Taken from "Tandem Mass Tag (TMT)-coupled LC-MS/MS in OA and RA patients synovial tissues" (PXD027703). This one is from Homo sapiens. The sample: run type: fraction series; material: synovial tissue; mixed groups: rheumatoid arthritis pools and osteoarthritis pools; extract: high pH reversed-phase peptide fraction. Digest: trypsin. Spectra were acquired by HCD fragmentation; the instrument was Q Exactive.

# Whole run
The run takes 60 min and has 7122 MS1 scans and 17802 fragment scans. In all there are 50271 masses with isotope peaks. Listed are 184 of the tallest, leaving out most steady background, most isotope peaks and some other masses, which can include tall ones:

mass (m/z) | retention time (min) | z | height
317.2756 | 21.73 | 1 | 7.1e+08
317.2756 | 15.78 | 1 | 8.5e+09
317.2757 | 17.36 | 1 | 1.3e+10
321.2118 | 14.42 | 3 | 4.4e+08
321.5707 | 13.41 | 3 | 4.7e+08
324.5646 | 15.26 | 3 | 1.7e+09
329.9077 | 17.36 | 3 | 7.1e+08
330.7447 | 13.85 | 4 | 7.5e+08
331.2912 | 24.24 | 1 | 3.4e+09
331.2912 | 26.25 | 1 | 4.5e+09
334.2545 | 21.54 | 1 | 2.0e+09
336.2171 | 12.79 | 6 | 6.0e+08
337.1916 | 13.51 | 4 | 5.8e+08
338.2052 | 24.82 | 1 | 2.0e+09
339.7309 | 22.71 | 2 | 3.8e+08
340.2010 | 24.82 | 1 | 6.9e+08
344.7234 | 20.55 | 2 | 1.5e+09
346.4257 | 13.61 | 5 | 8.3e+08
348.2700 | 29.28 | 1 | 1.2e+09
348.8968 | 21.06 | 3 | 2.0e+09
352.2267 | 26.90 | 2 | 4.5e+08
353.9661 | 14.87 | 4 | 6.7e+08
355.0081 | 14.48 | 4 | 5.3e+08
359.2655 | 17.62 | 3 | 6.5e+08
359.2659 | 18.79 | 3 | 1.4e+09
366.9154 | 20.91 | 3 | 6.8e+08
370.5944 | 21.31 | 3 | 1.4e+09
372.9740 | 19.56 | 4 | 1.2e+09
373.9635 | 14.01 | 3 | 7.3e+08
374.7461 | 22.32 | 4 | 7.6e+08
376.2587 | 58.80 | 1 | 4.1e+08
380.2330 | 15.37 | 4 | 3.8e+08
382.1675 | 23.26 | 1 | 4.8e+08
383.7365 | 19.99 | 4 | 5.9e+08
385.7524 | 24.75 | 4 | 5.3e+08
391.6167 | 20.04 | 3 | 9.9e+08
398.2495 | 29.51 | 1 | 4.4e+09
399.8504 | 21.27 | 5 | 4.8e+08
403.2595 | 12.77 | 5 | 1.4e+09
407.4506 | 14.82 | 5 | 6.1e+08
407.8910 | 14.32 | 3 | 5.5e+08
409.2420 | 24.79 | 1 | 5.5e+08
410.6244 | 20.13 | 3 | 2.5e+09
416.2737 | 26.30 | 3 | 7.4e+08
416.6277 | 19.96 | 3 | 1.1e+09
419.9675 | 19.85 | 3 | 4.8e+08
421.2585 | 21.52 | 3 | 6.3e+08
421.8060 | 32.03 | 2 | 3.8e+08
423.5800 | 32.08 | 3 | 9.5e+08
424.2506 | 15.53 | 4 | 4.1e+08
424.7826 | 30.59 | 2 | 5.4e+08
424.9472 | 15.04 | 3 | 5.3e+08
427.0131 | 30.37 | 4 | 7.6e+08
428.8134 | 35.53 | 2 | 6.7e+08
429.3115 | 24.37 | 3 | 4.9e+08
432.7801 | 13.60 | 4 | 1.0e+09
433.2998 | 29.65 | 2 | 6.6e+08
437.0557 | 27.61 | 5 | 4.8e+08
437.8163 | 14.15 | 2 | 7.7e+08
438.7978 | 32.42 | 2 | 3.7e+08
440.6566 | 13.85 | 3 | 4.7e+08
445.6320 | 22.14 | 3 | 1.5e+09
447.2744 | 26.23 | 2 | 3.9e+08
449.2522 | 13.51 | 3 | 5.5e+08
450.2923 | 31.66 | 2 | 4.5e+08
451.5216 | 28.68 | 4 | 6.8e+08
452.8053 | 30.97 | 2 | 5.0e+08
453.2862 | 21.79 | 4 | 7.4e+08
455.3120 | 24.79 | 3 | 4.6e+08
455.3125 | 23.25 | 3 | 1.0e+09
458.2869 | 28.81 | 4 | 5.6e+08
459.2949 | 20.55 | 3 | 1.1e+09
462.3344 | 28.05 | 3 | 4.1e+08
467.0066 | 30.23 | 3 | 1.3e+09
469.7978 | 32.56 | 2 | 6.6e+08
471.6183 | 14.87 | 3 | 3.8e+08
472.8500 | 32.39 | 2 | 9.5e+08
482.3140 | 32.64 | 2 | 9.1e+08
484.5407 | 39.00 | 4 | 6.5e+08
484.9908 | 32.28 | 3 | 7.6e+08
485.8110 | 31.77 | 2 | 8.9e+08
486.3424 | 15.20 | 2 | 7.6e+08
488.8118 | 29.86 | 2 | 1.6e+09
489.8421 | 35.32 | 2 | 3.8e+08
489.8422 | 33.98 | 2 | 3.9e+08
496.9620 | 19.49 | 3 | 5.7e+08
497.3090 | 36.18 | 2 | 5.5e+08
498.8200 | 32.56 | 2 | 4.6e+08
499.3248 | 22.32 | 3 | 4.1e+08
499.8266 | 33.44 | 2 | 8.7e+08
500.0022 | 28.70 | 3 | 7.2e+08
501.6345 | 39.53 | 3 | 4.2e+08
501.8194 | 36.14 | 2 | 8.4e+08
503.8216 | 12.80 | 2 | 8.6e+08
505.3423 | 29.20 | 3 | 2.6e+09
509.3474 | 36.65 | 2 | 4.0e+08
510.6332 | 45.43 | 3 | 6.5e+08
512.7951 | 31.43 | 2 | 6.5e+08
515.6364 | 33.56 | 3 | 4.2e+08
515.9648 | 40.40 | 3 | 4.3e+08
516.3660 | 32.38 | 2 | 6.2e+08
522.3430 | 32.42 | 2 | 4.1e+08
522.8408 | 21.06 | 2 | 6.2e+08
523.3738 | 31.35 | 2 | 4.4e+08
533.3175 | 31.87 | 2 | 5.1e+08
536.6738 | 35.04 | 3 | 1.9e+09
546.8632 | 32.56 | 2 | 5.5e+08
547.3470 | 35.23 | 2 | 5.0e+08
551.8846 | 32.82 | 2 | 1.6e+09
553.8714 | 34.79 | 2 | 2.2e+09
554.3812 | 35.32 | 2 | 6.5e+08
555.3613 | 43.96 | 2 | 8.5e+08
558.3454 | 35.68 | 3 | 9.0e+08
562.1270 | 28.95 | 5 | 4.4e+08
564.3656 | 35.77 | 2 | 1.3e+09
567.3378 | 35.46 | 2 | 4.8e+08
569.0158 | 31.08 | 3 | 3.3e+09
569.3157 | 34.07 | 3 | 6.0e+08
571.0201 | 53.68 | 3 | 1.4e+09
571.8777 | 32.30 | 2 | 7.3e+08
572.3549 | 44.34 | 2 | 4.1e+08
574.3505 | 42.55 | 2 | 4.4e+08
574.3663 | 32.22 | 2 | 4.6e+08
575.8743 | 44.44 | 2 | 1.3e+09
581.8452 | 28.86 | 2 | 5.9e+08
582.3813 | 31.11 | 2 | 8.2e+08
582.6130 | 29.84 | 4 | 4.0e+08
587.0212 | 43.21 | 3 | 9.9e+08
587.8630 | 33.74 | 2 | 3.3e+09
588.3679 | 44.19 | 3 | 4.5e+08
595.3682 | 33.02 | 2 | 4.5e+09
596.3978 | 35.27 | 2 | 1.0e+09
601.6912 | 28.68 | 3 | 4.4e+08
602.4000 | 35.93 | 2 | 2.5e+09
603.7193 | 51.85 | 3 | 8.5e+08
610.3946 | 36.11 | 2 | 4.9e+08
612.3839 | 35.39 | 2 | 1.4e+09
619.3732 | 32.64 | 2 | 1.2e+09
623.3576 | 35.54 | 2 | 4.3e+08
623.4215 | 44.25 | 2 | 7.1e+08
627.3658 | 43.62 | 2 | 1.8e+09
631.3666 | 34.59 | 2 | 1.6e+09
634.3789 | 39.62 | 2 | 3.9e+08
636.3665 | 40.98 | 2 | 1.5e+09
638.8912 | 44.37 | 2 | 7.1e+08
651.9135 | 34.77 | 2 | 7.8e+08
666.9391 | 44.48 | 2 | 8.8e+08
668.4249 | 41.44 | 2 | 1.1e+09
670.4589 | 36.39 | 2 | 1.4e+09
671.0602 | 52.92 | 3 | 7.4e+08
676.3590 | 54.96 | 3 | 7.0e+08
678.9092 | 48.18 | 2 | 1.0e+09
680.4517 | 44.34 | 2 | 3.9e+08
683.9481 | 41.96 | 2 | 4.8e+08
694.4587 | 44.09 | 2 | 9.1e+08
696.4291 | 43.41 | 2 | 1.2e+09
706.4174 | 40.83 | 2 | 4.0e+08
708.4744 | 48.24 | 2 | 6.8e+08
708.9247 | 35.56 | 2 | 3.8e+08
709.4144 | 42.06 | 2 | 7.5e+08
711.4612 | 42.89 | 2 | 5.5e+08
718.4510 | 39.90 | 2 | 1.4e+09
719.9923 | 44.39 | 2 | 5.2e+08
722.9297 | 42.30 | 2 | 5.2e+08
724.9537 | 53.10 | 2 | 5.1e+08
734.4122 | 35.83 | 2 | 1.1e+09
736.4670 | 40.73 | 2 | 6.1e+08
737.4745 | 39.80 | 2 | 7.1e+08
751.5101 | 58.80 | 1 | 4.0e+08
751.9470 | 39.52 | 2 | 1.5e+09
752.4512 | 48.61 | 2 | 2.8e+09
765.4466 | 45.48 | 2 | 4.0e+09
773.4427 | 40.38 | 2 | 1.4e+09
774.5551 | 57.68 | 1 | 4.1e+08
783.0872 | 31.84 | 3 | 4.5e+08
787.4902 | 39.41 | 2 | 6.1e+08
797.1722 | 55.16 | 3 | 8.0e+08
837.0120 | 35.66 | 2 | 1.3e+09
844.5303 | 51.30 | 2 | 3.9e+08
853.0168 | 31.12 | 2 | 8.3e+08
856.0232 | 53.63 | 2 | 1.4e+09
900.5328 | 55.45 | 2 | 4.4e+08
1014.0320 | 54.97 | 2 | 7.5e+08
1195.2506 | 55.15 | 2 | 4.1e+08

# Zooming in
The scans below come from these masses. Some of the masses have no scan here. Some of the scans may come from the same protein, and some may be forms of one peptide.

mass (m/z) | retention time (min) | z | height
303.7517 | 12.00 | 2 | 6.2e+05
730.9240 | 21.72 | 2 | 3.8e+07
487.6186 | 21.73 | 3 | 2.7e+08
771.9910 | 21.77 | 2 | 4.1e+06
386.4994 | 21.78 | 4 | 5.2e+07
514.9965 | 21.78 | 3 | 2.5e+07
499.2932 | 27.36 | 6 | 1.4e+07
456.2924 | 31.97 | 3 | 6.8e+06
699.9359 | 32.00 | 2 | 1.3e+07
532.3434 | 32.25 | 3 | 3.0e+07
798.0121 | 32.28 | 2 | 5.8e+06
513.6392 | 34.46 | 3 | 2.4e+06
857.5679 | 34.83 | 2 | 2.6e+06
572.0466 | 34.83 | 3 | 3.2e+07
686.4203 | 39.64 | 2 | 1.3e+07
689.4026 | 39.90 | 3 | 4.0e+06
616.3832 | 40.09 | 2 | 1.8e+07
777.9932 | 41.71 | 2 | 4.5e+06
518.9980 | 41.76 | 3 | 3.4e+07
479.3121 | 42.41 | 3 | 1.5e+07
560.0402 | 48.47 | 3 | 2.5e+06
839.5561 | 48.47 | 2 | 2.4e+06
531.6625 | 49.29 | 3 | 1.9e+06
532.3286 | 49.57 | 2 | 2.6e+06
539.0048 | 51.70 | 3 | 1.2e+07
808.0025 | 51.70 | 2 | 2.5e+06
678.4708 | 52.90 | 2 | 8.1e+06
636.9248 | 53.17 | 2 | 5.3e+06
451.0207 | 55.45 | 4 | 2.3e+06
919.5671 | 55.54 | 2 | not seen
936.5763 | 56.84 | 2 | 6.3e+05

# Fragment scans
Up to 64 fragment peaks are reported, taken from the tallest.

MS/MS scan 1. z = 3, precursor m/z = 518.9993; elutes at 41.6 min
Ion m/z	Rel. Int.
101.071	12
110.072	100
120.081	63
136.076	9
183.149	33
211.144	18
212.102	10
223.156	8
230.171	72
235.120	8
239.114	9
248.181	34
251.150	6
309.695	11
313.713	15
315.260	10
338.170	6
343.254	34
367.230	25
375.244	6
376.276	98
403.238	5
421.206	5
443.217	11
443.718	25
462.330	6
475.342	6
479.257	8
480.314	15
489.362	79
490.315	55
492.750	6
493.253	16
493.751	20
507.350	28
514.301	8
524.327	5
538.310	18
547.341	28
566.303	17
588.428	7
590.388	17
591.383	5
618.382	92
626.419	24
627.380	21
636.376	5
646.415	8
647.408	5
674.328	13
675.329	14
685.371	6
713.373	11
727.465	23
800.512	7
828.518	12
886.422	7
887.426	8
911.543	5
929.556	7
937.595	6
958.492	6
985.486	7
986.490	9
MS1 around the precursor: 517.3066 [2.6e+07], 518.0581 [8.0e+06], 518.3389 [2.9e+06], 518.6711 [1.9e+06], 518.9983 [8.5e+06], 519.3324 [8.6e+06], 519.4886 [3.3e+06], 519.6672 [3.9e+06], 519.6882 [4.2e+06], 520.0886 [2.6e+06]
Proposed peptide: (tmt)-LFQPLTHLK(tmt), 99%
Protein: Carboxypeptidase N subunit 2 (CPN2, P22792)
Annotated peaks: imm. Q at 101.071; imm. H at 110.072; imm. F at 120.081; internal PL-CO at 183.149; internal PL at 211.144; internal HL-CO at 223.156; cleaved tag at 230.171; internal TH at 239.114; internal HL at 251.150; y(3)++ at 313.713; a(1) at 315.260; b(1) at 343.254; y(1) at 376.276; a(2) at 462.330; y(2) at 489.362; y(7)-H2O++ at 524.327; a(3) at 590.388; b(3) at 618.382; y(3) at 626.419; y(4) at 727.465; b(5) at 828.518; b(6) at 929.556; y(6) at 937.595

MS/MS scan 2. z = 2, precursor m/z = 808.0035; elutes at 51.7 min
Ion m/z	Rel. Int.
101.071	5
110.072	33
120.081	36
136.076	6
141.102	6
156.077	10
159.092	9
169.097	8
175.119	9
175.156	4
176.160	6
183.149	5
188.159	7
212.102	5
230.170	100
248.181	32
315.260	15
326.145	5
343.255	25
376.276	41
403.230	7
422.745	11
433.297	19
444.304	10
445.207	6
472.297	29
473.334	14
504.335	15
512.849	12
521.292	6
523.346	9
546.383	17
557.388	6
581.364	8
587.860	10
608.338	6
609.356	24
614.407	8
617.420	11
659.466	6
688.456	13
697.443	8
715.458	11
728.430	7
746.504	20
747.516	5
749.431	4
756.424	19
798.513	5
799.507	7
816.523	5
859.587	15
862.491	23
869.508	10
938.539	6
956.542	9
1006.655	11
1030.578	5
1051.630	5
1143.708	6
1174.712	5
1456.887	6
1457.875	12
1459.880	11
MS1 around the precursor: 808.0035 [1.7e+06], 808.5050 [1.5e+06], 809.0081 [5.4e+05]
Proposed peptide: (tmt)-IEHFISILGK(tmt), 99%
Protein: Volume-regulated anion channel subunit LRRC8C (LRRC8C, Q8TDW0) (or a close relative)
Annotated peaks: imm. H at 110.072; imm. F at 120.081; cleaved tag at 230.170; a(1) at 315.260; b(1) at 343.255; y(1) at 376.276; y(2) at 433.297; a(2) at 444.304; b(2) at 472.297; y(3) at 546.383; a(3) at 581.364; b(3) at 609.356; y(4) at 659.466; a(4) at 728.430; y(5) at 746.504; b(4) at 756.424; y(6) at 859.587; b(5) at 869.508; b(6)-H2O at 938.539; b(6) at 956.542; y(7) at 1006.655; y(8) at 1143.708

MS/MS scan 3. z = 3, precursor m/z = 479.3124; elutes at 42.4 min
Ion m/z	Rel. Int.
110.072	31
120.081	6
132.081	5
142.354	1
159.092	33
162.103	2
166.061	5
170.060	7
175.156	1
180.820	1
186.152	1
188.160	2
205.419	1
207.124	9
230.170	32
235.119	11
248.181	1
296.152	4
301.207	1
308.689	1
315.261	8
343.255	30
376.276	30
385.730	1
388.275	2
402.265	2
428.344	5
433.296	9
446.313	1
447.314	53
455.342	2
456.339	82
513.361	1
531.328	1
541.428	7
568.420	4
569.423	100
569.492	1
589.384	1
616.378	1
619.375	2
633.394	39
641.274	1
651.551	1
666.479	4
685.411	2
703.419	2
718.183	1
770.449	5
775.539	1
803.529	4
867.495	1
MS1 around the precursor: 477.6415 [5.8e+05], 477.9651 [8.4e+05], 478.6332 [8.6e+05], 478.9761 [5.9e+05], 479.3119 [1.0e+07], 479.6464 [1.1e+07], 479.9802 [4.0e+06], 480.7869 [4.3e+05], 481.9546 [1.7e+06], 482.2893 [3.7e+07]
Proposed peptide: (tmt)-LLLPHWAK(tmt), 99%
Protein: Lysosomal acid glucosylceramidase (GBA1, P04062)
Annotated peaks: imm. H at 110.072; imm. W at 159.092; internal PH-CO at 207.124; cleaved tag at 230.170; internal PH at 235.119; y(3)-NH3++ at 308.689; a(1) at 315.261; b(1) at 343.255; y(1) at 376.276; y(4)++ at 385.730; a(2) at 428.344; y(2) at 447.314; b(2) at 456.339; a(3) at 541.428; b(3) at 569.423; y(3) at 633.394; b(4) at 666.479; y(4) at 770.449; a(5) at 775.539; b(5) at 803.529

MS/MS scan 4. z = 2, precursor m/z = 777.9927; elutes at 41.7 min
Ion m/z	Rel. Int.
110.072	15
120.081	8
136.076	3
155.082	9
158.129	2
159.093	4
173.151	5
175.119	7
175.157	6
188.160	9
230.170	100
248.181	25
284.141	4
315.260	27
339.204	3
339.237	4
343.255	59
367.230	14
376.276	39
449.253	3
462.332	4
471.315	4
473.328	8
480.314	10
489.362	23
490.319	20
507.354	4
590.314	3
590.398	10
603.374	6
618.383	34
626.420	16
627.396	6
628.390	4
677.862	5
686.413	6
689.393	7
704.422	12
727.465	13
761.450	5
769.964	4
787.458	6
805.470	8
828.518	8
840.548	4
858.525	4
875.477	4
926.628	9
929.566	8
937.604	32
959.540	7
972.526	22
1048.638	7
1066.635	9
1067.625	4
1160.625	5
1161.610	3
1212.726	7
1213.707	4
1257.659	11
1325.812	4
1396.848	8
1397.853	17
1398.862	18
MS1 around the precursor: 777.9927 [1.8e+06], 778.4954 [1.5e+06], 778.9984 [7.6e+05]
Same neutral mass as scan 1, in a different charge state and at about the same time. Recurring here: scan 1's b(3), b(5), b(6), y(1), y(2), y(3), y(4) and y(6).
Proposed peptide: (tmt)-LFQPLTHLK(tmt), 99%
Protein: Carboxypeptidase N subunit 2 (CPN2, P22792)
Annotated peaks: imm. H at 110.072; imm. F at 120.081; cleaved tag at 230.170; a(1) at 315.260; internal QPL at 339.204; b(1) at 343.255; y(1) at 376.276; internal PLTH at 449.253; a(2) at 462.332; y(2) at 489.362; b(2) at 490.319; b(3) at 618.383; y(3) at 626.420; y(4) at 727.465; b(5) at 828.518; y(5) at 840.548; b(6) at 929.566; y(6) at 937.604; y(7)-NH3 at 1048.638; b(7) at 1066.635; y(8) at 1212.726

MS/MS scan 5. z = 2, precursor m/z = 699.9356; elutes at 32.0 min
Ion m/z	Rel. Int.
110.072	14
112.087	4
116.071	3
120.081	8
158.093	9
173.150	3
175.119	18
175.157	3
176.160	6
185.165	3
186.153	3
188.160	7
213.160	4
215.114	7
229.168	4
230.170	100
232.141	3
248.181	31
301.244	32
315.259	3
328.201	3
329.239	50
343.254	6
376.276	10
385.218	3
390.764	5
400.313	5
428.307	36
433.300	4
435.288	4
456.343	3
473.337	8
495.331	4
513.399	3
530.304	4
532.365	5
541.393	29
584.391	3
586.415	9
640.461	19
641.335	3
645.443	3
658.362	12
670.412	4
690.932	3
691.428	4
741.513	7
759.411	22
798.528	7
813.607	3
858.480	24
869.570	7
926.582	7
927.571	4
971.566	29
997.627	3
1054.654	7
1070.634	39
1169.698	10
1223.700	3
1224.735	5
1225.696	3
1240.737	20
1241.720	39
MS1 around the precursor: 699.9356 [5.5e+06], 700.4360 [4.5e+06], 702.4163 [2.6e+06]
Proposed peptide: (tmt)-VVLVTGAGAGLGR, 99%
Protein: Peroxisomal multifunctional enzyme type 2 (HSD17B4, P51659)
Annotated peaks: imm. R-NH3 at 112.087; y(1)-NH3 at 158.093; y(1) at 175.119; internal VL-CO at 185.165; internal VL at 213.160; y(2)-NH3 at 215.114; cleaved tag at 230.170; y(2) at 232.141; a(1) at 301.244; y(3)-NH3 at 328.201; b(1) at 329.239; y(4)-NH3 at 385.218; a(2) at 400.313; b(2) at 428.307; a(3) at 513.399; y(6) at 530.304; b(3) at 541.393; b(4) at 640.461; y(8)-NH3 at 641.335; y(8) at 658.362; precursor-H2O++ at 690.932; precursor-NH3++ at 691.428; b(5) at 741.513; y(9) at 759.411; b(6) at 798.528; y(10) at 858.480; b(7) at 869.570; b(8) at 926.582; y(11) at 971.566; b(9) at 997.627; b(10) at 1054.654; y(12) at 1070.634

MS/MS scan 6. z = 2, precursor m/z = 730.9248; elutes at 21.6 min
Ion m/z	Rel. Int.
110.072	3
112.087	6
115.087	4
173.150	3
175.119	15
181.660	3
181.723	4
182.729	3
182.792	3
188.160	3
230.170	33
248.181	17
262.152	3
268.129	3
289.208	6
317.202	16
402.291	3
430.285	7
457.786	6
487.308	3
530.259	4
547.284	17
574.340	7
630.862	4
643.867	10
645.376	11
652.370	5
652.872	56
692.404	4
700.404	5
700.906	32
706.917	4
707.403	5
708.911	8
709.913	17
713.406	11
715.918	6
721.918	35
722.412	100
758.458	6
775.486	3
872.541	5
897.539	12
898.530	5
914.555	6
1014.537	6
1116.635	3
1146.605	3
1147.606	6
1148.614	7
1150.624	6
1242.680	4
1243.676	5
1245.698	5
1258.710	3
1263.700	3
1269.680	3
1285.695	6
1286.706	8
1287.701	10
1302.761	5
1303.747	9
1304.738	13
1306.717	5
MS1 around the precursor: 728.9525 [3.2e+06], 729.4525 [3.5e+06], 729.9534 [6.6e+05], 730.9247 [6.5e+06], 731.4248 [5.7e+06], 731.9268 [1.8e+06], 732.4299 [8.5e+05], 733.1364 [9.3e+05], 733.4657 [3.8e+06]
Proposed peptide: (tmt)-SLGSALRPSTSR, 99%
Protein: Vimentin (VIM, P08670)
Annotated peaks: imm. R-NH3 at 112.087; y(1) at 175.119; cleaved tag at 230.170; y(2) at 262.152; a(1) at 289.208; b(1) at 317.202; a(2) at 402.291; b(2) at 430.285; b(7)++ at 457.786; b(3) at 487.308; y(5)-NH3 at 530.259; y(5) at 547.284; b(4) at 574.340; b(11)++ at 643.867; b(5) at 645.376; precursor-H2O++ at 721.918; precursor-NH3++ at 722.412; b(6) at 758.458; b(7)-NH3 at 897.539; b(7) at 914.555; y(10)-NH3 at 1014.537

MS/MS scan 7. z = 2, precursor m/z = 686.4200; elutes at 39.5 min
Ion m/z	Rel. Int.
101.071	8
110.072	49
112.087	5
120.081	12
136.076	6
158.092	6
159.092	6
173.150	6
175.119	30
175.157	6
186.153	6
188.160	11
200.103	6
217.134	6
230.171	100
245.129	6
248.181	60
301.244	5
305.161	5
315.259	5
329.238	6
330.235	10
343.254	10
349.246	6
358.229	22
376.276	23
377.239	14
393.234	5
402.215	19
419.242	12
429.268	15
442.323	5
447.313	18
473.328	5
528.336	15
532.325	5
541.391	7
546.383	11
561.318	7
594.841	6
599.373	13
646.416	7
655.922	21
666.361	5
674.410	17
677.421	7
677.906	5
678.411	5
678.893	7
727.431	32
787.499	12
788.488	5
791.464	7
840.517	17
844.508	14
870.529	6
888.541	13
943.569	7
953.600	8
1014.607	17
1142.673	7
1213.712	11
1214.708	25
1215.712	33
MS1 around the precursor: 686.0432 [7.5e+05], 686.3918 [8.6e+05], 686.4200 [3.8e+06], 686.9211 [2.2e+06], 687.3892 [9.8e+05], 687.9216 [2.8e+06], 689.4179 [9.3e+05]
Proposed peptide: (tmt)-QAVAQILPFR, 99%
Protein: GDH/6PGL endoplasmic bifunctional protein (H6PD, O95479)
Annotated peaks: imm. Q at 101.071; imm. R-NH3 at 112.087; imm. F at 120.081; y(1)-NH3 at 158.092; y(1) at 175.119; cleaved tag at 230.171; y(2)-NH3 at 305.161; a(1) at 330.235; b(1) at 358.229; y(3)-NH3 at 402.215; y(3) at 419.242; b(2) at 429.268; b(3) at 528.336; y(4) at 532.325; b(4) at 599.373; precursor-H2O++ at 677.421; precursor-NH3++ at 677.906; precursor-NH3++ 13C at 678.411; b(5) at 727.431; b(6) at 840.517; y(7) at 844.508; y(8) at 943.569; b(7) at 953.600; y(9) at 1014.607

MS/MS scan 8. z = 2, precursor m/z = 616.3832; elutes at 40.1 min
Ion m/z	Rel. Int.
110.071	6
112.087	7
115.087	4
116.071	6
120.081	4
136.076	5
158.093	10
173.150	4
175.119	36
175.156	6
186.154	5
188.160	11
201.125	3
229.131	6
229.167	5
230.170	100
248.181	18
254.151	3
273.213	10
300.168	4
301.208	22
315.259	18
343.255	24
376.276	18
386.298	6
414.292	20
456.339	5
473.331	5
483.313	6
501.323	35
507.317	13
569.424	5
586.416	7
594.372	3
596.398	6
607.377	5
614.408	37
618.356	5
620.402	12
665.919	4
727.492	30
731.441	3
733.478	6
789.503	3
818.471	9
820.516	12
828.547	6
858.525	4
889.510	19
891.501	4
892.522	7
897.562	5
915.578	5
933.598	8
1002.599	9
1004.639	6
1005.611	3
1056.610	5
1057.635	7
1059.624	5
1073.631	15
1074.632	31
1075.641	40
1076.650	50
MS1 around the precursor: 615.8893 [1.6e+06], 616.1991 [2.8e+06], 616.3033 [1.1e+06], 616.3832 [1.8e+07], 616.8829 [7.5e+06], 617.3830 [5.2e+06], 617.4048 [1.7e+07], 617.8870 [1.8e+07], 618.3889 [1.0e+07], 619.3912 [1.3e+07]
Proposed peptide: (tmt)-LASILTSAAR, 99%
Protein: Bifunctional coenzyme A synthase (COASY, Q13057)
Annotated peaks: imm. R-NH3 at 112.087; y(1)-NH3 at 158.093; y(1) at 175.119; y(2)-NH3 at 229.131; cleaved tag at 230.170; y(3)-NH3 at 300.168; a(1) at 315.259; b(1) at 343.255; a(2) at 386.298; b(2) at 414.292; a(3) at 473.331; b(3)-H2O at 483.313; b(3) at 501.323; a(4) at 586.416; b(4)-H2O at 596.398; precursor-H2O++ at 607.377; b(4) at 614.408; y(6) at 618.356; b(5) at 727.492; y(7) at 731.441; y(8) at 818.471; b(6) at 828.547; y(9) at 889.510; b(7)-H2O at 897.562; b(7) at 915.578

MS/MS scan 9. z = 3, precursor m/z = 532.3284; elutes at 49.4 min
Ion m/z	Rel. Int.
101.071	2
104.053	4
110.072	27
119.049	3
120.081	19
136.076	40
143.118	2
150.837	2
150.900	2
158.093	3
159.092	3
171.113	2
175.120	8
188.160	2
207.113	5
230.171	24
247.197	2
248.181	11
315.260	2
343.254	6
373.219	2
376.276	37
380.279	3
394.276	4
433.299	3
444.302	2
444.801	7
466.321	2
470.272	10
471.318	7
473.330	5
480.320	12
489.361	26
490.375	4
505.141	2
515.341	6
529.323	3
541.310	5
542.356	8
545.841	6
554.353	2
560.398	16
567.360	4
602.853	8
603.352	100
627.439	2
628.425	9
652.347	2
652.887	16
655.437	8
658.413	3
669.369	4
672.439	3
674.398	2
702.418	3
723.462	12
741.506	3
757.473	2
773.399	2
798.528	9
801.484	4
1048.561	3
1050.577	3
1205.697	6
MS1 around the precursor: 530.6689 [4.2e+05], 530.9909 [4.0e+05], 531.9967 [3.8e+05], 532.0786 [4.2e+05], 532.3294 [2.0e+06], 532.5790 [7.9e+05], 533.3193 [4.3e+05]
Proposed peptide: (tmt)-LQALHEAILSIR at M+2, 75% / something else, 25%
Protein: Oxysterol-binding protein-related protein 5 (OSBPL5, Q9H0X9), if the peptide is right
Annotated peaks: imm. Q at 101.071; imm. H at 110.072; y(1)-NH3 at 158.093; y(1) at 175.120; cleaved tag at 230.171; a(1) at 315.260; b(1) at 343.254; b(2) at 471.318; b(3) at 542.356; a(4) at 627.439; b(4) at 655.437; y(6) at 672.439; y(7) at 801.484

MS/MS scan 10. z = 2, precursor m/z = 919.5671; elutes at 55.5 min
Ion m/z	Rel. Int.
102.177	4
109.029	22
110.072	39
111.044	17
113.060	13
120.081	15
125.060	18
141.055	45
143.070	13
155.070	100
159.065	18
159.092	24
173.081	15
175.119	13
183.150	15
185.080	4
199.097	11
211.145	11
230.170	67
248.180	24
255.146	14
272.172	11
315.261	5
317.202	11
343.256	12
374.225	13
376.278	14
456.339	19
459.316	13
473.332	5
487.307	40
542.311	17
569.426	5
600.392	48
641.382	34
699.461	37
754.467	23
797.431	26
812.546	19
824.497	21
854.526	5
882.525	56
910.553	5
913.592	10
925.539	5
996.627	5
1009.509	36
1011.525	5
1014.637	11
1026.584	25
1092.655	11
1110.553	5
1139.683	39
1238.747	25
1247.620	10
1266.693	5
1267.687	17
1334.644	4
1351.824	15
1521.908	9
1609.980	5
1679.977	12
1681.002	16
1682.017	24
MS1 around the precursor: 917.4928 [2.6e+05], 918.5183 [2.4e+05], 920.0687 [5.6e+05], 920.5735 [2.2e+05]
Proposed peptide: (tmt)-SGLLVLTTPLASLAPR, 99%
Protein: Bifunctional coenzyme A synthase (COASY, Q13057)
Annotated peaks: y(1) at 175.119; cleaved tag at 230.170; y(2)-NH3 at 255.146; y(2) at 272.172; b(1) at 317.202; b(2) at 374.225; a(3) at 459.316; b(3) at 487.307; b(4) at 600.392; b(5) at 699.461; b(6) at 812.546; y(8) at 824.497; precursor-H2O++ at 910.553; b(7) at 913.592; y(9) at 925.539; b(8)-H2O at 996.627; b(8) at 1014.637; y(10) at 1026.584; y(11) at 1139.683; y(12) at 1238.747; y(13) at 1351.824

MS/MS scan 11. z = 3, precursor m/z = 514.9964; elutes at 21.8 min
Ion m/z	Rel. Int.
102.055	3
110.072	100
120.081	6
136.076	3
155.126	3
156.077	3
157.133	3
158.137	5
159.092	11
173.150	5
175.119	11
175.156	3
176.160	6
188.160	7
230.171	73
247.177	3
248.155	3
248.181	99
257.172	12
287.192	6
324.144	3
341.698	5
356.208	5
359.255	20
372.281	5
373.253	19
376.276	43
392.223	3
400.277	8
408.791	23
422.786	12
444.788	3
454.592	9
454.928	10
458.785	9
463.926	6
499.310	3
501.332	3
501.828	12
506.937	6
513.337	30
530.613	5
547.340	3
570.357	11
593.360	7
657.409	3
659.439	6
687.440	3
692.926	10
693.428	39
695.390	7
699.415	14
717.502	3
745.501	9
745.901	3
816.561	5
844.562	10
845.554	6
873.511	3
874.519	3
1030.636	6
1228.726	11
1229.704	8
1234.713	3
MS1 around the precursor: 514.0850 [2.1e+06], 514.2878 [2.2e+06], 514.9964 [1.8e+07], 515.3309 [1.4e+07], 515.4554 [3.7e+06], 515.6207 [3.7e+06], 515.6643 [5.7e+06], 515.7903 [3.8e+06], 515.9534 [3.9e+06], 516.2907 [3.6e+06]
Proposed peptide: (tmt)-K(tmt)GTVWHK(tmt), 80% / something else, 20%
Protein: Isoform 1 of Four and a half LIM domains protein 1 (FHL1, Q13642-1) (or a close relative), if the peptide is right
Annotated peaks: imm. H at 110.072; imm. W at 159.092; cleaved tag at 230.171; y(2)++ at 257.172; y(3)-NH3++ at 341.698; y(1)-NH3 at 359.255; b(3)++ at 373.253; y(1) at 376.276; b(4)++ at 422.786; y(2) at 513.337; y(3) at 699.415; a(3) at 717.502; b(3) at 745.501; b(4) at 844.562; b(5) at 1030.636

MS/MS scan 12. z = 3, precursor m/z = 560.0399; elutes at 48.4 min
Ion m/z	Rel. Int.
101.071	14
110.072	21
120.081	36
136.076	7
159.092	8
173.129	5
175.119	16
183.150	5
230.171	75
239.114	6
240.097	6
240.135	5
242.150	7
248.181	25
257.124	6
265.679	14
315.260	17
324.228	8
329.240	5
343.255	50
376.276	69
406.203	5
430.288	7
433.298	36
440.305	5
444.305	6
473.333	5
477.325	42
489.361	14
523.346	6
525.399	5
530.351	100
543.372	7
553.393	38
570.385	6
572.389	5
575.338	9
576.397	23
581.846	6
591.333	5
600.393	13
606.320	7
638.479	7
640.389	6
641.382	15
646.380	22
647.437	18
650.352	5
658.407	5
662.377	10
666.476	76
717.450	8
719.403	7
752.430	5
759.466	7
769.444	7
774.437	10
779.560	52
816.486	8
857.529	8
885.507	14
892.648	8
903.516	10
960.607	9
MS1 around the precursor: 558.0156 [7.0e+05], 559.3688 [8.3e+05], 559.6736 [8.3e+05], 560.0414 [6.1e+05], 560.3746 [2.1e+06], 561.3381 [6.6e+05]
Proposed peptide: (tmt)-IPILLIQQPGK(tmt), 99%
Protein: Ribonucleases P/MRP protein subunit POP1 (POP1, Q99575)
Annotated peaks: imm. Q at 101.071; cleaved tag at 230.171; internal IQ at 242.150; internal QQ at 257.124; y(3)++ at 265.679; a(1) at 315.260; internal PIL at 324.228; b(1) at 343.255; y(1) at 376.276; y(2) at 433.298; b(2) at 440.305; a(3) at 525.399; y(3) at 530.351; b(3) at 553.393; a(4) at 638.479; y(4)-NH3 at 641.382; y(4) at 658.407; b(4) at 666.476; y(5)-NH3 at 769.444; b(5) at 779.560; b(6) at 892.648

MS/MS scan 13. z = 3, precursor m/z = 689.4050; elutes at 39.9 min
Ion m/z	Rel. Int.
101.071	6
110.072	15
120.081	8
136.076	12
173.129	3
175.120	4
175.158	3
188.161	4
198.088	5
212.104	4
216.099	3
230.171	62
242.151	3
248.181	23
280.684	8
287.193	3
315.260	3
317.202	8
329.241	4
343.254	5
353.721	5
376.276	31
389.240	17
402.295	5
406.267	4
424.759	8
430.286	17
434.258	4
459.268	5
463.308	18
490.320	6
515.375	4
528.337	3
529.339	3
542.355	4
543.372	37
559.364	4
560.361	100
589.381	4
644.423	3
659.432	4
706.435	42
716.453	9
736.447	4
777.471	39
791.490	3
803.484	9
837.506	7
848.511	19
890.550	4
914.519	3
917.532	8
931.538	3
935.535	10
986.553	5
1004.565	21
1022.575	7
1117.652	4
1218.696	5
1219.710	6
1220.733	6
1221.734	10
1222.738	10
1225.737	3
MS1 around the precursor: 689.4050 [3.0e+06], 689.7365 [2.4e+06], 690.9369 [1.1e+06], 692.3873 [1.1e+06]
Proposed peptide: (tmt)-SLIYAASSLQSGVPSK(tmt), 99%
Protein: Immunoglobulin kappa variable 1-16 (IGKV1-16, P04430)
Annotated peaks: imm. Q at 101.071; imm. Y at 136.076; internal QS-H2O at 198.088; internal QS at 216.099; cleaved tag at 230.171; internal LQ at 242.151; y(3)++ at 280.684; b(1) at 317.202; y(1) at 376.276; a(2) at 402.295; b(2) at 430.286; y(2) at 463.308; a(3) at 515.375; y(3)-H2O at 542.355; b(3) at 543.372; y(3) at 560.361; y(4) at 659.432; b(4) at 706.435; y(5) at 716.453; b(5) at 777.471; y(6) at 803.484; b(6) at 848.511; y(7)-NH3 at 914.519; b(7)-H2O at 917.532; y(7) at 931.538; b(7) at 935.535; b(8)-H2O at 1004.565; b(8) at 1022.575; b(9)-H2O at 1117.652; y(10) at 1218.696

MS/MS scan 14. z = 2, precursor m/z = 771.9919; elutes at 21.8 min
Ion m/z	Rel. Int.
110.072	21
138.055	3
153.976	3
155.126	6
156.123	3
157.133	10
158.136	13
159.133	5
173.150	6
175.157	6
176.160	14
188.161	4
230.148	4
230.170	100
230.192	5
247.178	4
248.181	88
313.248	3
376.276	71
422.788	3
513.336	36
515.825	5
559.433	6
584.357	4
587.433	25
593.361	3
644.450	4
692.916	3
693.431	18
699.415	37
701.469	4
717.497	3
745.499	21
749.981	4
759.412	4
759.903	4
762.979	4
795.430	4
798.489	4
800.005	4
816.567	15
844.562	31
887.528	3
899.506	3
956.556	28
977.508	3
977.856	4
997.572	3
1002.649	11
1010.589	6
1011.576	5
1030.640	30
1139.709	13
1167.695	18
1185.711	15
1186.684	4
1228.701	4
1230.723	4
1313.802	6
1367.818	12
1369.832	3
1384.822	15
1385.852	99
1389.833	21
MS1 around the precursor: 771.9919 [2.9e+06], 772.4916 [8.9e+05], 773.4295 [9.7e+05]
Proposed peptide: (tmt)-K(tmt)GTVWHK(tmt), 98%
Protein: Isoform 1 of Four and a half LIM domains protein 1 (FHL1, Q13642-1) (or a close relative)
Annotated peaks: imm. H at 110.072; cleaved tag at 230.170; y(1) at 376.276; b(4)++ at 422.788; y(2) at 513.336; b(5)++ at 515.825; a(1) at 559.433; b(6)++ at 584.357; b(1) at 587.433; b(2) at 644.450; y(3) at 699.415; a(3) at 717.497; b(3) at 745.499; precursor-H2O++ at 762.979; y(4) at 798.489; a(4) at 816.567; b(4) at 844.562; y(6) at 956.556; a(5) at 1002.649; b(5) at 1030.640; a(6) at 1139.709; b(6) at 1167.695

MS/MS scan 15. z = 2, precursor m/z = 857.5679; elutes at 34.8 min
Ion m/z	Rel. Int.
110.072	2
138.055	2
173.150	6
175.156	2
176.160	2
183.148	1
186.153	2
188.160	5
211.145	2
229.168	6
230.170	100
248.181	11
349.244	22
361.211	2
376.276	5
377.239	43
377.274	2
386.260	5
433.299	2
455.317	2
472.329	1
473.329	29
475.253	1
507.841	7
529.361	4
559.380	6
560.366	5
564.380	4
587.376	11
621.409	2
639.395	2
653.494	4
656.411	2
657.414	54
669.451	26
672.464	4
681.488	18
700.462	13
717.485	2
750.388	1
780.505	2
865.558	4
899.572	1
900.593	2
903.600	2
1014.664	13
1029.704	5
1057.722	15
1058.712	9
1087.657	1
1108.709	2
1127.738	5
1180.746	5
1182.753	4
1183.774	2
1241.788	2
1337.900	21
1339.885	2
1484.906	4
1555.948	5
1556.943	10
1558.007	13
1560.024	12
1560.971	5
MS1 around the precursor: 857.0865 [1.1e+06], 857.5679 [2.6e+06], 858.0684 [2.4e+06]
Proposed peptide: (tmt)-FPLLK(tmt)PSPK(tmt), 99%
Protein: Isoleucine--tRNA ligase, mitochondrial (IARS2, Q9NSE4)
Annotated peaks: internal PL-CO at 183.148; internal PL at 211.145; cleaved tag at 230.170; a(1) at 349.244; y(1) at 376.276; b(1) at 377.239; y(2)-H2O at 455.317; y(2) at 473.329; y(5)++ at 507.841; b(5)++ at 529.361; a(3) at 559.380; y(3) at 560.366; y(6)++ at 564.380; b(3) at 587.376; b(7)++ at 621.409; y(4)-H2O at 639.395; y(4) at 657.414; y(8)++ at 669.451; a(4) at 672.464; internal PLLK(tmt) at 681.488; b(4) at 700.462; y(5) at 1014.664; b(5) at 1057.722; y(6) at 1127.738; b(7) at 1241.788; y(8) at 1337.900

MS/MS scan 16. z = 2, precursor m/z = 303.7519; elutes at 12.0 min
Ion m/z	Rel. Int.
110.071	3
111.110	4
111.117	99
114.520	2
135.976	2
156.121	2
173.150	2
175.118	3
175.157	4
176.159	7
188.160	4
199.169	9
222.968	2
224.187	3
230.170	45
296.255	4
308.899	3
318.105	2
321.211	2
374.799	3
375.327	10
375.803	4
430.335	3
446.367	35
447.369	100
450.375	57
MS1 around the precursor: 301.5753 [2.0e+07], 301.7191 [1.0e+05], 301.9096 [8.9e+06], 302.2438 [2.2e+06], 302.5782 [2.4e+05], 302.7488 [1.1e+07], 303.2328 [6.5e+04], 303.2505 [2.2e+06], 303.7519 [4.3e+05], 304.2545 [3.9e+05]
Proposed peptide: unassigned

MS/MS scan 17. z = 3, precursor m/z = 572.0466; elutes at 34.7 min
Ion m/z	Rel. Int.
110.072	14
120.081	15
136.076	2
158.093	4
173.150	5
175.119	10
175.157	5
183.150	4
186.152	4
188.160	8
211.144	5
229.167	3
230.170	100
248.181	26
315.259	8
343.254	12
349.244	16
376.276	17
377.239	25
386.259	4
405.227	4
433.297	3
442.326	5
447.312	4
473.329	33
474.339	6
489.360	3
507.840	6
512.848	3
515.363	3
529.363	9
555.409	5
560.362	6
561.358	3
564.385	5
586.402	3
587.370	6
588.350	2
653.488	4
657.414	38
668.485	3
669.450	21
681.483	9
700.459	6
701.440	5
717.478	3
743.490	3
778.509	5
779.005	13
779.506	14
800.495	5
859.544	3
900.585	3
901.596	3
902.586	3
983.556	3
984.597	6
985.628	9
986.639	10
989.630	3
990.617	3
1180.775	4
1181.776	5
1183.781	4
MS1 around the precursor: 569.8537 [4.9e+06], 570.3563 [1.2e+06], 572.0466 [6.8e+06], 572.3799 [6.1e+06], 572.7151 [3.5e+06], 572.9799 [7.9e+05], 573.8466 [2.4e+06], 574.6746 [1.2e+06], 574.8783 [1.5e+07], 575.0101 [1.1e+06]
The same neutral mass as scan 15, at another charge and at about the same time. Shared peaks include that scan's b(5)++, y(1), y(2), y(3), y(4), y(5)++, y(6)++ and y(8)++.
Proposed peptide: (tmt)-FPLLK(tmt)PSPK(tmt), 99%
Protein: Isoleucine--tRNA ligase, mitochondrial (IARS2, Q9NSE4)
Annotated peaks: imm. F at 120.081; cleaved tag at 230.170; a(1) at 349.244; y(1) at 376.276; b(1) at 377.239; y(2) at 473.329; y(5)++ at 507.840; b(5)++ at 529.363; y(3) at 560.362; y(6)++ at 564.385; b(3) at 587.370; y(4) at 657.414; y(8)++ at 669.450; internal PLLK(tmt) at 681.483; b(4) at 700.459

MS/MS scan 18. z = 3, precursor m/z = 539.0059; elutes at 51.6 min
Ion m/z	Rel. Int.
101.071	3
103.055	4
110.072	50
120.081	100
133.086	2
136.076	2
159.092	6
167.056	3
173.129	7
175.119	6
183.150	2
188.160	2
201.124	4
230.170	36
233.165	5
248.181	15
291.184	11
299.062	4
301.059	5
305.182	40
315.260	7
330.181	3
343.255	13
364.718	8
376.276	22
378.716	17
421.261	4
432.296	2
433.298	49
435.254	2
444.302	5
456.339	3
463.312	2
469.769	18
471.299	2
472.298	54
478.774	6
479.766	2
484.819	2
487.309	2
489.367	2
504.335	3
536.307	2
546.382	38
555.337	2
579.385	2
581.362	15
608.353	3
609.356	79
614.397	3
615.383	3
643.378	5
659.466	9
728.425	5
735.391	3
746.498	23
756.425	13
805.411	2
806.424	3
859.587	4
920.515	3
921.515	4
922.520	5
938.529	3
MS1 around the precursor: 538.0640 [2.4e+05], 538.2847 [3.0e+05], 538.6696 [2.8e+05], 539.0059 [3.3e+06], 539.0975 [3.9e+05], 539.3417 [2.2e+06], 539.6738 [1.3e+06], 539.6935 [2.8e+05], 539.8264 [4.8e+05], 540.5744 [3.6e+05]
Same neutral mass as scan 2, at another charge and at about the same time. The peaks in common include scan 2's b(3), b(4), y(1), y(2), y(3), y(4), y(5) and y(6).
Proposed peptide: (tmt)-IEHFISILGK(tmt), 99%
Protein: Volume-regulated anion channel subunit LRRC8C (LRRC8C, Q8TDW0) (or a close relative)
Annotated peaks: imm. H at 110.072; imm. F at 120.081; internal IS-CO at 173.129; internal IS at 201.124; cleaved tag at 230.170; b(3)++ at 305.182; a(1) at 315.260; b(1) at 343.255; y(1) at 376.276; b(4)++ at 378.716; y(2) at 433.298; b(5)++ at 435.254; a(2) at 444.302; b(6)-H2O++ at 469.769; b(2) at 472.298; b(6)++ at 478.774; y(3) at 546.382; a(3) at 581.362; b(3) at 609.356; y(4) at 659.466; a(4) at 728.425; y(5) at 746.498; b(4) at 756.425; y(6) at 859.587; b(6)-H2O at 938.529

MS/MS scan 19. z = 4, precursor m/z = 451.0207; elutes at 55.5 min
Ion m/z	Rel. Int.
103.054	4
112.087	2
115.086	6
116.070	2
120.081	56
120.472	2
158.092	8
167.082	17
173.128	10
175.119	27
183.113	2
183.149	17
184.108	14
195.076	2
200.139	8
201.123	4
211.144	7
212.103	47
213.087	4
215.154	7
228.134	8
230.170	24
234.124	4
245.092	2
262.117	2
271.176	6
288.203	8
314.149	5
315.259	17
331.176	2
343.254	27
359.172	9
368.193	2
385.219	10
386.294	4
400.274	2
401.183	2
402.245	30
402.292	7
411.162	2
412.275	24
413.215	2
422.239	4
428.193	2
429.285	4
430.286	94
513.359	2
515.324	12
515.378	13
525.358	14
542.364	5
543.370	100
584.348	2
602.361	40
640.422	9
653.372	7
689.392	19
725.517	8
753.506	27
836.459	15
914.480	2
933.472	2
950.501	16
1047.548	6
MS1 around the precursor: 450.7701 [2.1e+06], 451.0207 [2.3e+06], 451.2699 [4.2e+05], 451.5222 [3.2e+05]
Proposed peptide: (tmt)-ISLPLPNFSSLNLR at M+1, 99%
Protein: Vimentin (VIM, P08670)
Annotated peaks: imm. R-NH3 at 112.087; imm. F at 120.081; y(1)-NH3 at 158.092; internal SL-CO at 173.128; y(1) at 175.119; internal SL-H2O at 183.113; internal LP-CO at 183.149; internal PN-CO at 184.108; internal LN-CO at 200.139; internal SL at 201.123; internal LP at 211.144; internal PN at 212.103; internal LN at 228.134; cleaved tag at 230.170; internal NF-CO at 234.124; internal NF at 262.117; y(2)-NH3 at 271.176; y(2) at 288.203; a(1) at 315.259; b(1) at 343.254; internal PNF at 359.172; y(3)-NH3 at 385.219; y(3) at 402.245; a(2) at 402.292; b(2)-H2O at 412.275; internal PLPN at 422.239; b(2) at 430.286; y(4) at 515.324; a(3) at 515.378; b(3)-H2O at 525.358; b(3) at 543.370; y(5)-H2O at 584.348; y(5) at 602.361; b(4) at 640.422; y(6) at 689.392; b(5) at 753.506; y(7) at 836.459; y(8)-NH3 at 933.472; y(8) at 950.501; y(9) at 1047.548

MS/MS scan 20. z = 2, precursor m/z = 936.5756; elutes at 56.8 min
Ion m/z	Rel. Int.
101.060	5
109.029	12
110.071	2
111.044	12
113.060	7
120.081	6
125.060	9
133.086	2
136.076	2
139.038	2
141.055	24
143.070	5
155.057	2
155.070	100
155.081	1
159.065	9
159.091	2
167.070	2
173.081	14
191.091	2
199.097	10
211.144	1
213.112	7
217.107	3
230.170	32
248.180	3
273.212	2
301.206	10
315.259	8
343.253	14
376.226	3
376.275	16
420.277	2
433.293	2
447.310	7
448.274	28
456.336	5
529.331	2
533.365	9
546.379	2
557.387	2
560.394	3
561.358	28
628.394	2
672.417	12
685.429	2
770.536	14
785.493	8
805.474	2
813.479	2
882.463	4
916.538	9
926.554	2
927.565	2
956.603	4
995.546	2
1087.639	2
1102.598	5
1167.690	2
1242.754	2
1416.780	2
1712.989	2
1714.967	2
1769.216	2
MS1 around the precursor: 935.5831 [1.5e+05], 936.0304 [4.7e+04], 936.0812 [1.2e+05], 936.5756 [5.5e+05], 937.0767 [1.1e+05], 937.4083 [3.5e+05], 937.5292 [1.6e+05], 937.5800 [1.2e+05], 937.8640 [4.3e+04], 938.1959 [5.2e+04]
Proposed peptide: (tmt)-ILTDIMWPIIAK(tmt), 99%
Protein: Bifunctional coenzyme A synthase (COASY, Q13057)
Annotated peaks: imm. W at 159.091; cleaved tag at 230.170; a(1) at 315.259; b(1) at 343.253; y(1) at 376.275; y(2) at 447.310; b(2) at 456.336; b(3) at 557.387; y(3) at 560.394; b(4) at 672.417; y(5) at 770.536; b(5) at 785.493; b(6) at 916.538; precursor-H2O++ at 927.565; y(6) at 956.603; y(7) at 1087.639; b(7) at 1102.598; y(10) at 1416.780

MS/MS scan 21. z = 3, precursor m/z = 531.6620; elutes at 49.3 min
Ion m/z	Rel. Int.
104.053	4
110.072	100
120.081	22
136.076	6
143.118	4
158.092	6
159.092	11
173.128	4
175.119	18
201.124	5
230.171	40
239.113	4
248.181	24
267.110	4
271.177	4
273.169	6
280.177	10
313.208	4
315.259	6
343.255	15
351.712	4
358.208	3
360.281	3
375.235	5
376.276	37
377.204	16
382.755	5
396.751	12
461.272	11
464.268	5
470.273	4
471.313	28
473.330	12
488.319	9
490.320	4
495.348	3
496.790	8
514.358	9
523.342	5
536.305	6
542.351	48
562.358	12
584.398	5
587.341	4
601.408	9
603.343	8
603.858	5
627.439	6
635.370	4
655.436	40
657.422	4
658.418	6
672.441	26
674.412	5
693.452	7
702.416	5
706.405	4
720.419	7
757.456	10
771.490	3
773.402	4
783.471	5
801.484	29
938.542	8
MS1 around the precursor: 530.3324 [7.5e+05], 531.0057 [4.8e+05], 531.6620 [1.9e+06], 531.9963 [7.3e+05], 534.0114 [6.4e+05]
Proposed peptide: (tmt)-LQALHEAILSIR, 99%
Protein: Oxysterol-binding protein-related protein 5 (OSBPL5, Q9H0X9)
Annotated peaks: imm. H at 110.072; y(1)-NH3 at 158.092; internal LS-CO at 173.128; y(1) at 175.119; internal LS at 201.124; cleaved tag at 230.171; internal HE-CO at 239.113; internal HE at 267.110; y(2)-NH3 at 271.177; a(1) at 315.259; b(1) at 343.255; y(3)-NH3 at 358.208; y(3) at 375.235; b(5)++ at 396.751; b(6)++ at 461.272; b(2) at 471.313; y(4) at 488.319; b(7)++ at 496.790; a(3) at 514.358; b(3) at 542.351; y(5) at 601.408; a(4) at 627.439; b(4) at 655.436; y(6) at 672.441; y(7)-H2O at 783.471; y(7) at 801.484; y(8) at 938.542

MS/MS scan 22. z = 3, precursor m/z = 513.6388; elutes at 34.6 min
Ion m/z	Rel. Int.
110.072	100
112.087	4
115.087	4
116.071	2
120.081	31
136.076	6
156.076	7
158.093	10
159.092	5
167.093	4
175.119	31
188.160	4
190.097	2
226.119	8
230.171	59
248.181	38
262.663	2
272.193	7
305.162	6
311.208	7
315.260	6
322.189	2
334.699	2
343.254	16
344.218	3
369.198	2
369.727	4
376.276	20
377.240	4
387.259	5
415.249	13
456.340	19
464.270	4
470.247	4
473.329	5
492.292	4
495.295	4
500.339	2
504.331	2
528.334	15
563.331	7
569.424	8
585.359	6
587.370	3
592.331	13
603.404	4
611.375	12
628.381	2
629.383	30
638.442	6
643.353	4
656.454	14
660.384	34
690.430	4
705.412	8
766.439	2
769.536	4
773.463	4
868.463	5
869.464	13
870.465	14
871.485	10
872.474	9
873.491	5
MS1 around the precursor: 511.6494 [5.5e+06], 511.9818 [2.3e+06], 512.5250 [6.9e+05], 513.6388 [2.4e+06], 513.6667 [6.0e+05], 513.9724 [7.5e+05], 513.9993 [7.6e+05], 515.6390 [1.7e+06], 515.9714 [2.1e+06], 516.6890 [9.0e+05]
Proposed peptide: (tmt)-NAITHLPAGIFR, 99%
Protein: Carboxypeptidase N subunit 2 (CPN2, P22792)
Annotated peaks: imm. H at 110.072; imm. R-NH3 at 112.087; imm. F at 120.081; y(1)-NH3 at 158.093; y(1) at 175.119; internal PAG at 226.119; cleaved tag at 230.171; y(2)-NH3 at 305.162; y(2) at 322.189; b(1) at 344.218; a(2) at 387.259; b(2) at 415.249; y(4) at 492.292; a(3) at 500.339; b(3) at 528.334; y(5) at 563.331; b(4)-H2O at 611.375; b(4) at 629.383; y(6)-NH3 at 643.353; y(6) at 660.384; b(5) at 766.439; y(7) at 773.463

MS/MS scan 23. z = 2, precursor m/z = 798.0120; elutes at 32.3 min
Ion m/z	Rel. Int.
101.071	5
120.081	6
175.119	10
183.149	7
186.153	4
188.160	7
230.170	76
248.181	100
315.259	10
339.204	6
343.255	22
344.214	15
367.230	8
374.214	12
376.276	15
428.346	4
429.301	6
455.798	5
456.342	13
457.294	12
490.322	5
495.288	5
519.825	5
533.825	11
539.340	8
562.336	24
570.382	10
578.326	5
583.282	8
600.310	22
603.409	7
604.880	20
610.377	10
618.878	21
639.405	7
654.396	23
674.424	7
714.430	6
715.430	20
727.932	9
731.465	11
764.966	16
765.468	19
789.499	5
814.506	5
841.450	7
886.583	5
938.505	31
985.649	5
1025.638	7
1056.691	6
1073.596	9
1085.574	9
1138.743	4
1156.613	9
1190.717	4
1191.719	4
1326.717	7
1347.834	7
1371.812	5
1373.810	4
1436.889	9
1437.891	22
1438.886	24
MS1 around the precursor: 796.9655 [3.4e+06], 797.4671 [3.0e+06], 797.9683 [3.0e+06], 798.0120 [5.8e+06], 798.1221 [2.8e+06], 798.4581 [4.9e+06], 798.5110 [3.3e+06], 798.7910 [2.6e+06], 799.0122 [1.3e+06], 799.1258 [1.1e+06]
Proposed peptide: (tmt)-NLLEK(tmt)YK(tmt), 90%
Protein: Ribonucleases P/MRP protein subunit POP1 (POP1, Q99575)
Annotated peaks: cleaved tag at 230.170; b(1) at 344.214; y(1) at 376.276; a(2) at 429.301; b(2) at 457.294; y(2) at 539.340; b(3) at 570.382; b(6)++ at 610.377; precursor-NH3++ at 789.499; y(4) at 1025.638; b(5) at 1056.691

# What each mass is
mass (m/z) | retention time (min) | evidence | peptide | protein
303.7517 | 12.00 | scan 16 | unknown | -
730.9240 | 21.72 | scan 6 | (tmt)-SLGSALRPSTSR | VIM
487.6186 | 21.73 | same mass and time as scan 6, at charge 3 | (tmt)-SLGSALRPSTSR | VIM
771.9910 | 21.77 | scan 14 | (tmt)-K(tmt)GTVWHK(tmt) | FHL1 (or a close relative)
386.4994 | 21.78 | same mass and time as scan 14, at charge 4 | (tmt)-K(tmt)GTVWHK(tmt) | FHL1 (or a close relative)
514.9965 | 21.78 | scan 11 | (tmt)-K(tmt)GTVWHK(tmt) (uncertain) | FHL1 (or a close relative), if the peptide is right
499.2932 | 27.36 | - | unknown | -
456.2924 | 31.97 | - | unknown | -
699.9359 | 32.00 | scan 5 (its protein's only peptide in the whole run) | (tmt)-VVLVTGAGAGLGR | HSD17B4 (rests on one peptide)
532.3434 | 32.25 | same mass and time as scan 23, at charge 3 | (tmt)-NLLEK(tmt)YK(tmt) | POP1
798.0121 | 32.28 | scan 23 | (tmt)-NLLEK(tmt)YK(tmt) | POP1
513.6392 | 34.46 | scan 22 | (tmt)-NAITHLPAGIFR | CPN2
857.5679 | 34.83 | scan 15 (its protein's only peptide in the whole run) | (tmt)-FPLLK(tmt)PSPK(tmt) | IARS2 (rests on one peptide)
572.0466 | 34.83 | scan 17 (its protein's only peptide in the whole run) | (tmt)-FPLLK(tmt)PSPK(tmt) | IARS2 (rests on one peptide)
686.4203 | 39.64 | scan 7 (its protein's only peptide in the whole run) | (tmt)-QAVAQILPFR | H6PD (rests on one peptide)
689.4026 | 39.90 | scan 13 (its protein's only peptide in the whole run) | (tmt)-SLIYAASSLQSGVPSK(tmt) | IGKV1-16 (rests on one peptide)
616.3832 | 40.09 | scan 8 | (tmt)-LASILTSAAR | COASY
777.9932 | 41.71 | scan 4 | (tmt)-LFQPLTHLK(tmt) | CPN2
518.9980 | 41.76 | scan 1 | (tmt)-LFQPLTHLK(tmt) | CPN2
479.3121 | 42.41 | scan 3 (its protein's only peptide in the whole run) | (tmt)-LLLPHWAK(tmt) | GBA1 (rests on one peptide)
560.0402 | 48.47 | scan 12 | (tmt)-IPILLIQQPGK(tmt) | POP1
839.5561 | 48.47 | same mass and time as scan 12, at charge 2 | (tmt)-IPILLIQQPGK(tmt) | POP1
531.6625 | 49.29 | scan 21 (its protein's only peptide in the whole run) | (tmt)-LQALHEAILSIR | OSBPL5 (rests on one peptide)
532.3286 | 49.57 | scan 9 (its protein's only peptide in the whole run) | (tmt)-LQALHEAILSIR at M+2 (uncertain) | OSBPL5, if the peptide is right (rests on one peptide)
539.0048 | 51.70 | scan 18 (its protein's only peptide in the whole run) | (tmt)-IEHFISILGK(tmt) | LRRC8C (or a close relative) (rests on one peptide)
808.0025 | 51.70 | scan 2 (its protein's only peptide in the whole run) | (tmt)-IEHFISILGK(tmt) | LRRC8C (or a close relative) (rests on one peptide)
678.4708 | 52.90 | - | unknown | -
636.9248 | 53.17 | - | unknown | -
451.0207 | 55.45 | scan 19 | (tmt)-ISLPLPNFSSLNLR at M+1 | VIM
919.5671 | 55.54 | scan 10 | (tmt)-SGLLVLTTPLASLAPR | COASY
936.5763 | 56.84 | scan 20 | (tmt)-ILTDIMWPIIAK(tmt) | COASY

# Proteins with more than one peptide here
- Scans 1, 4 and 22: 2 peptides of Carboxypeptidase N subunit 2 (CPN2, P22792). These scans cover residues 164-172 and 323-334 of its 545 residues.
- Scans 6 and 19: 2 peptides of Vimentin (VIM, P08670). These scans cover residues 39-50 and 411-424 of its 466 residues.
- Scans 8, 10 and 20: 3 peptides of Bifunctional coenzyme A synthase (COASY, Q13057). These scans cover residues 6-31 and 439-450 of its 564 residues.
- Scans 12 and 23: 2 peptides of Ribonucleases P/MRP protein subunit POP1 (POP1, Q99575). These scans cover residues 595-605 and 679-685 of its 1024 residues.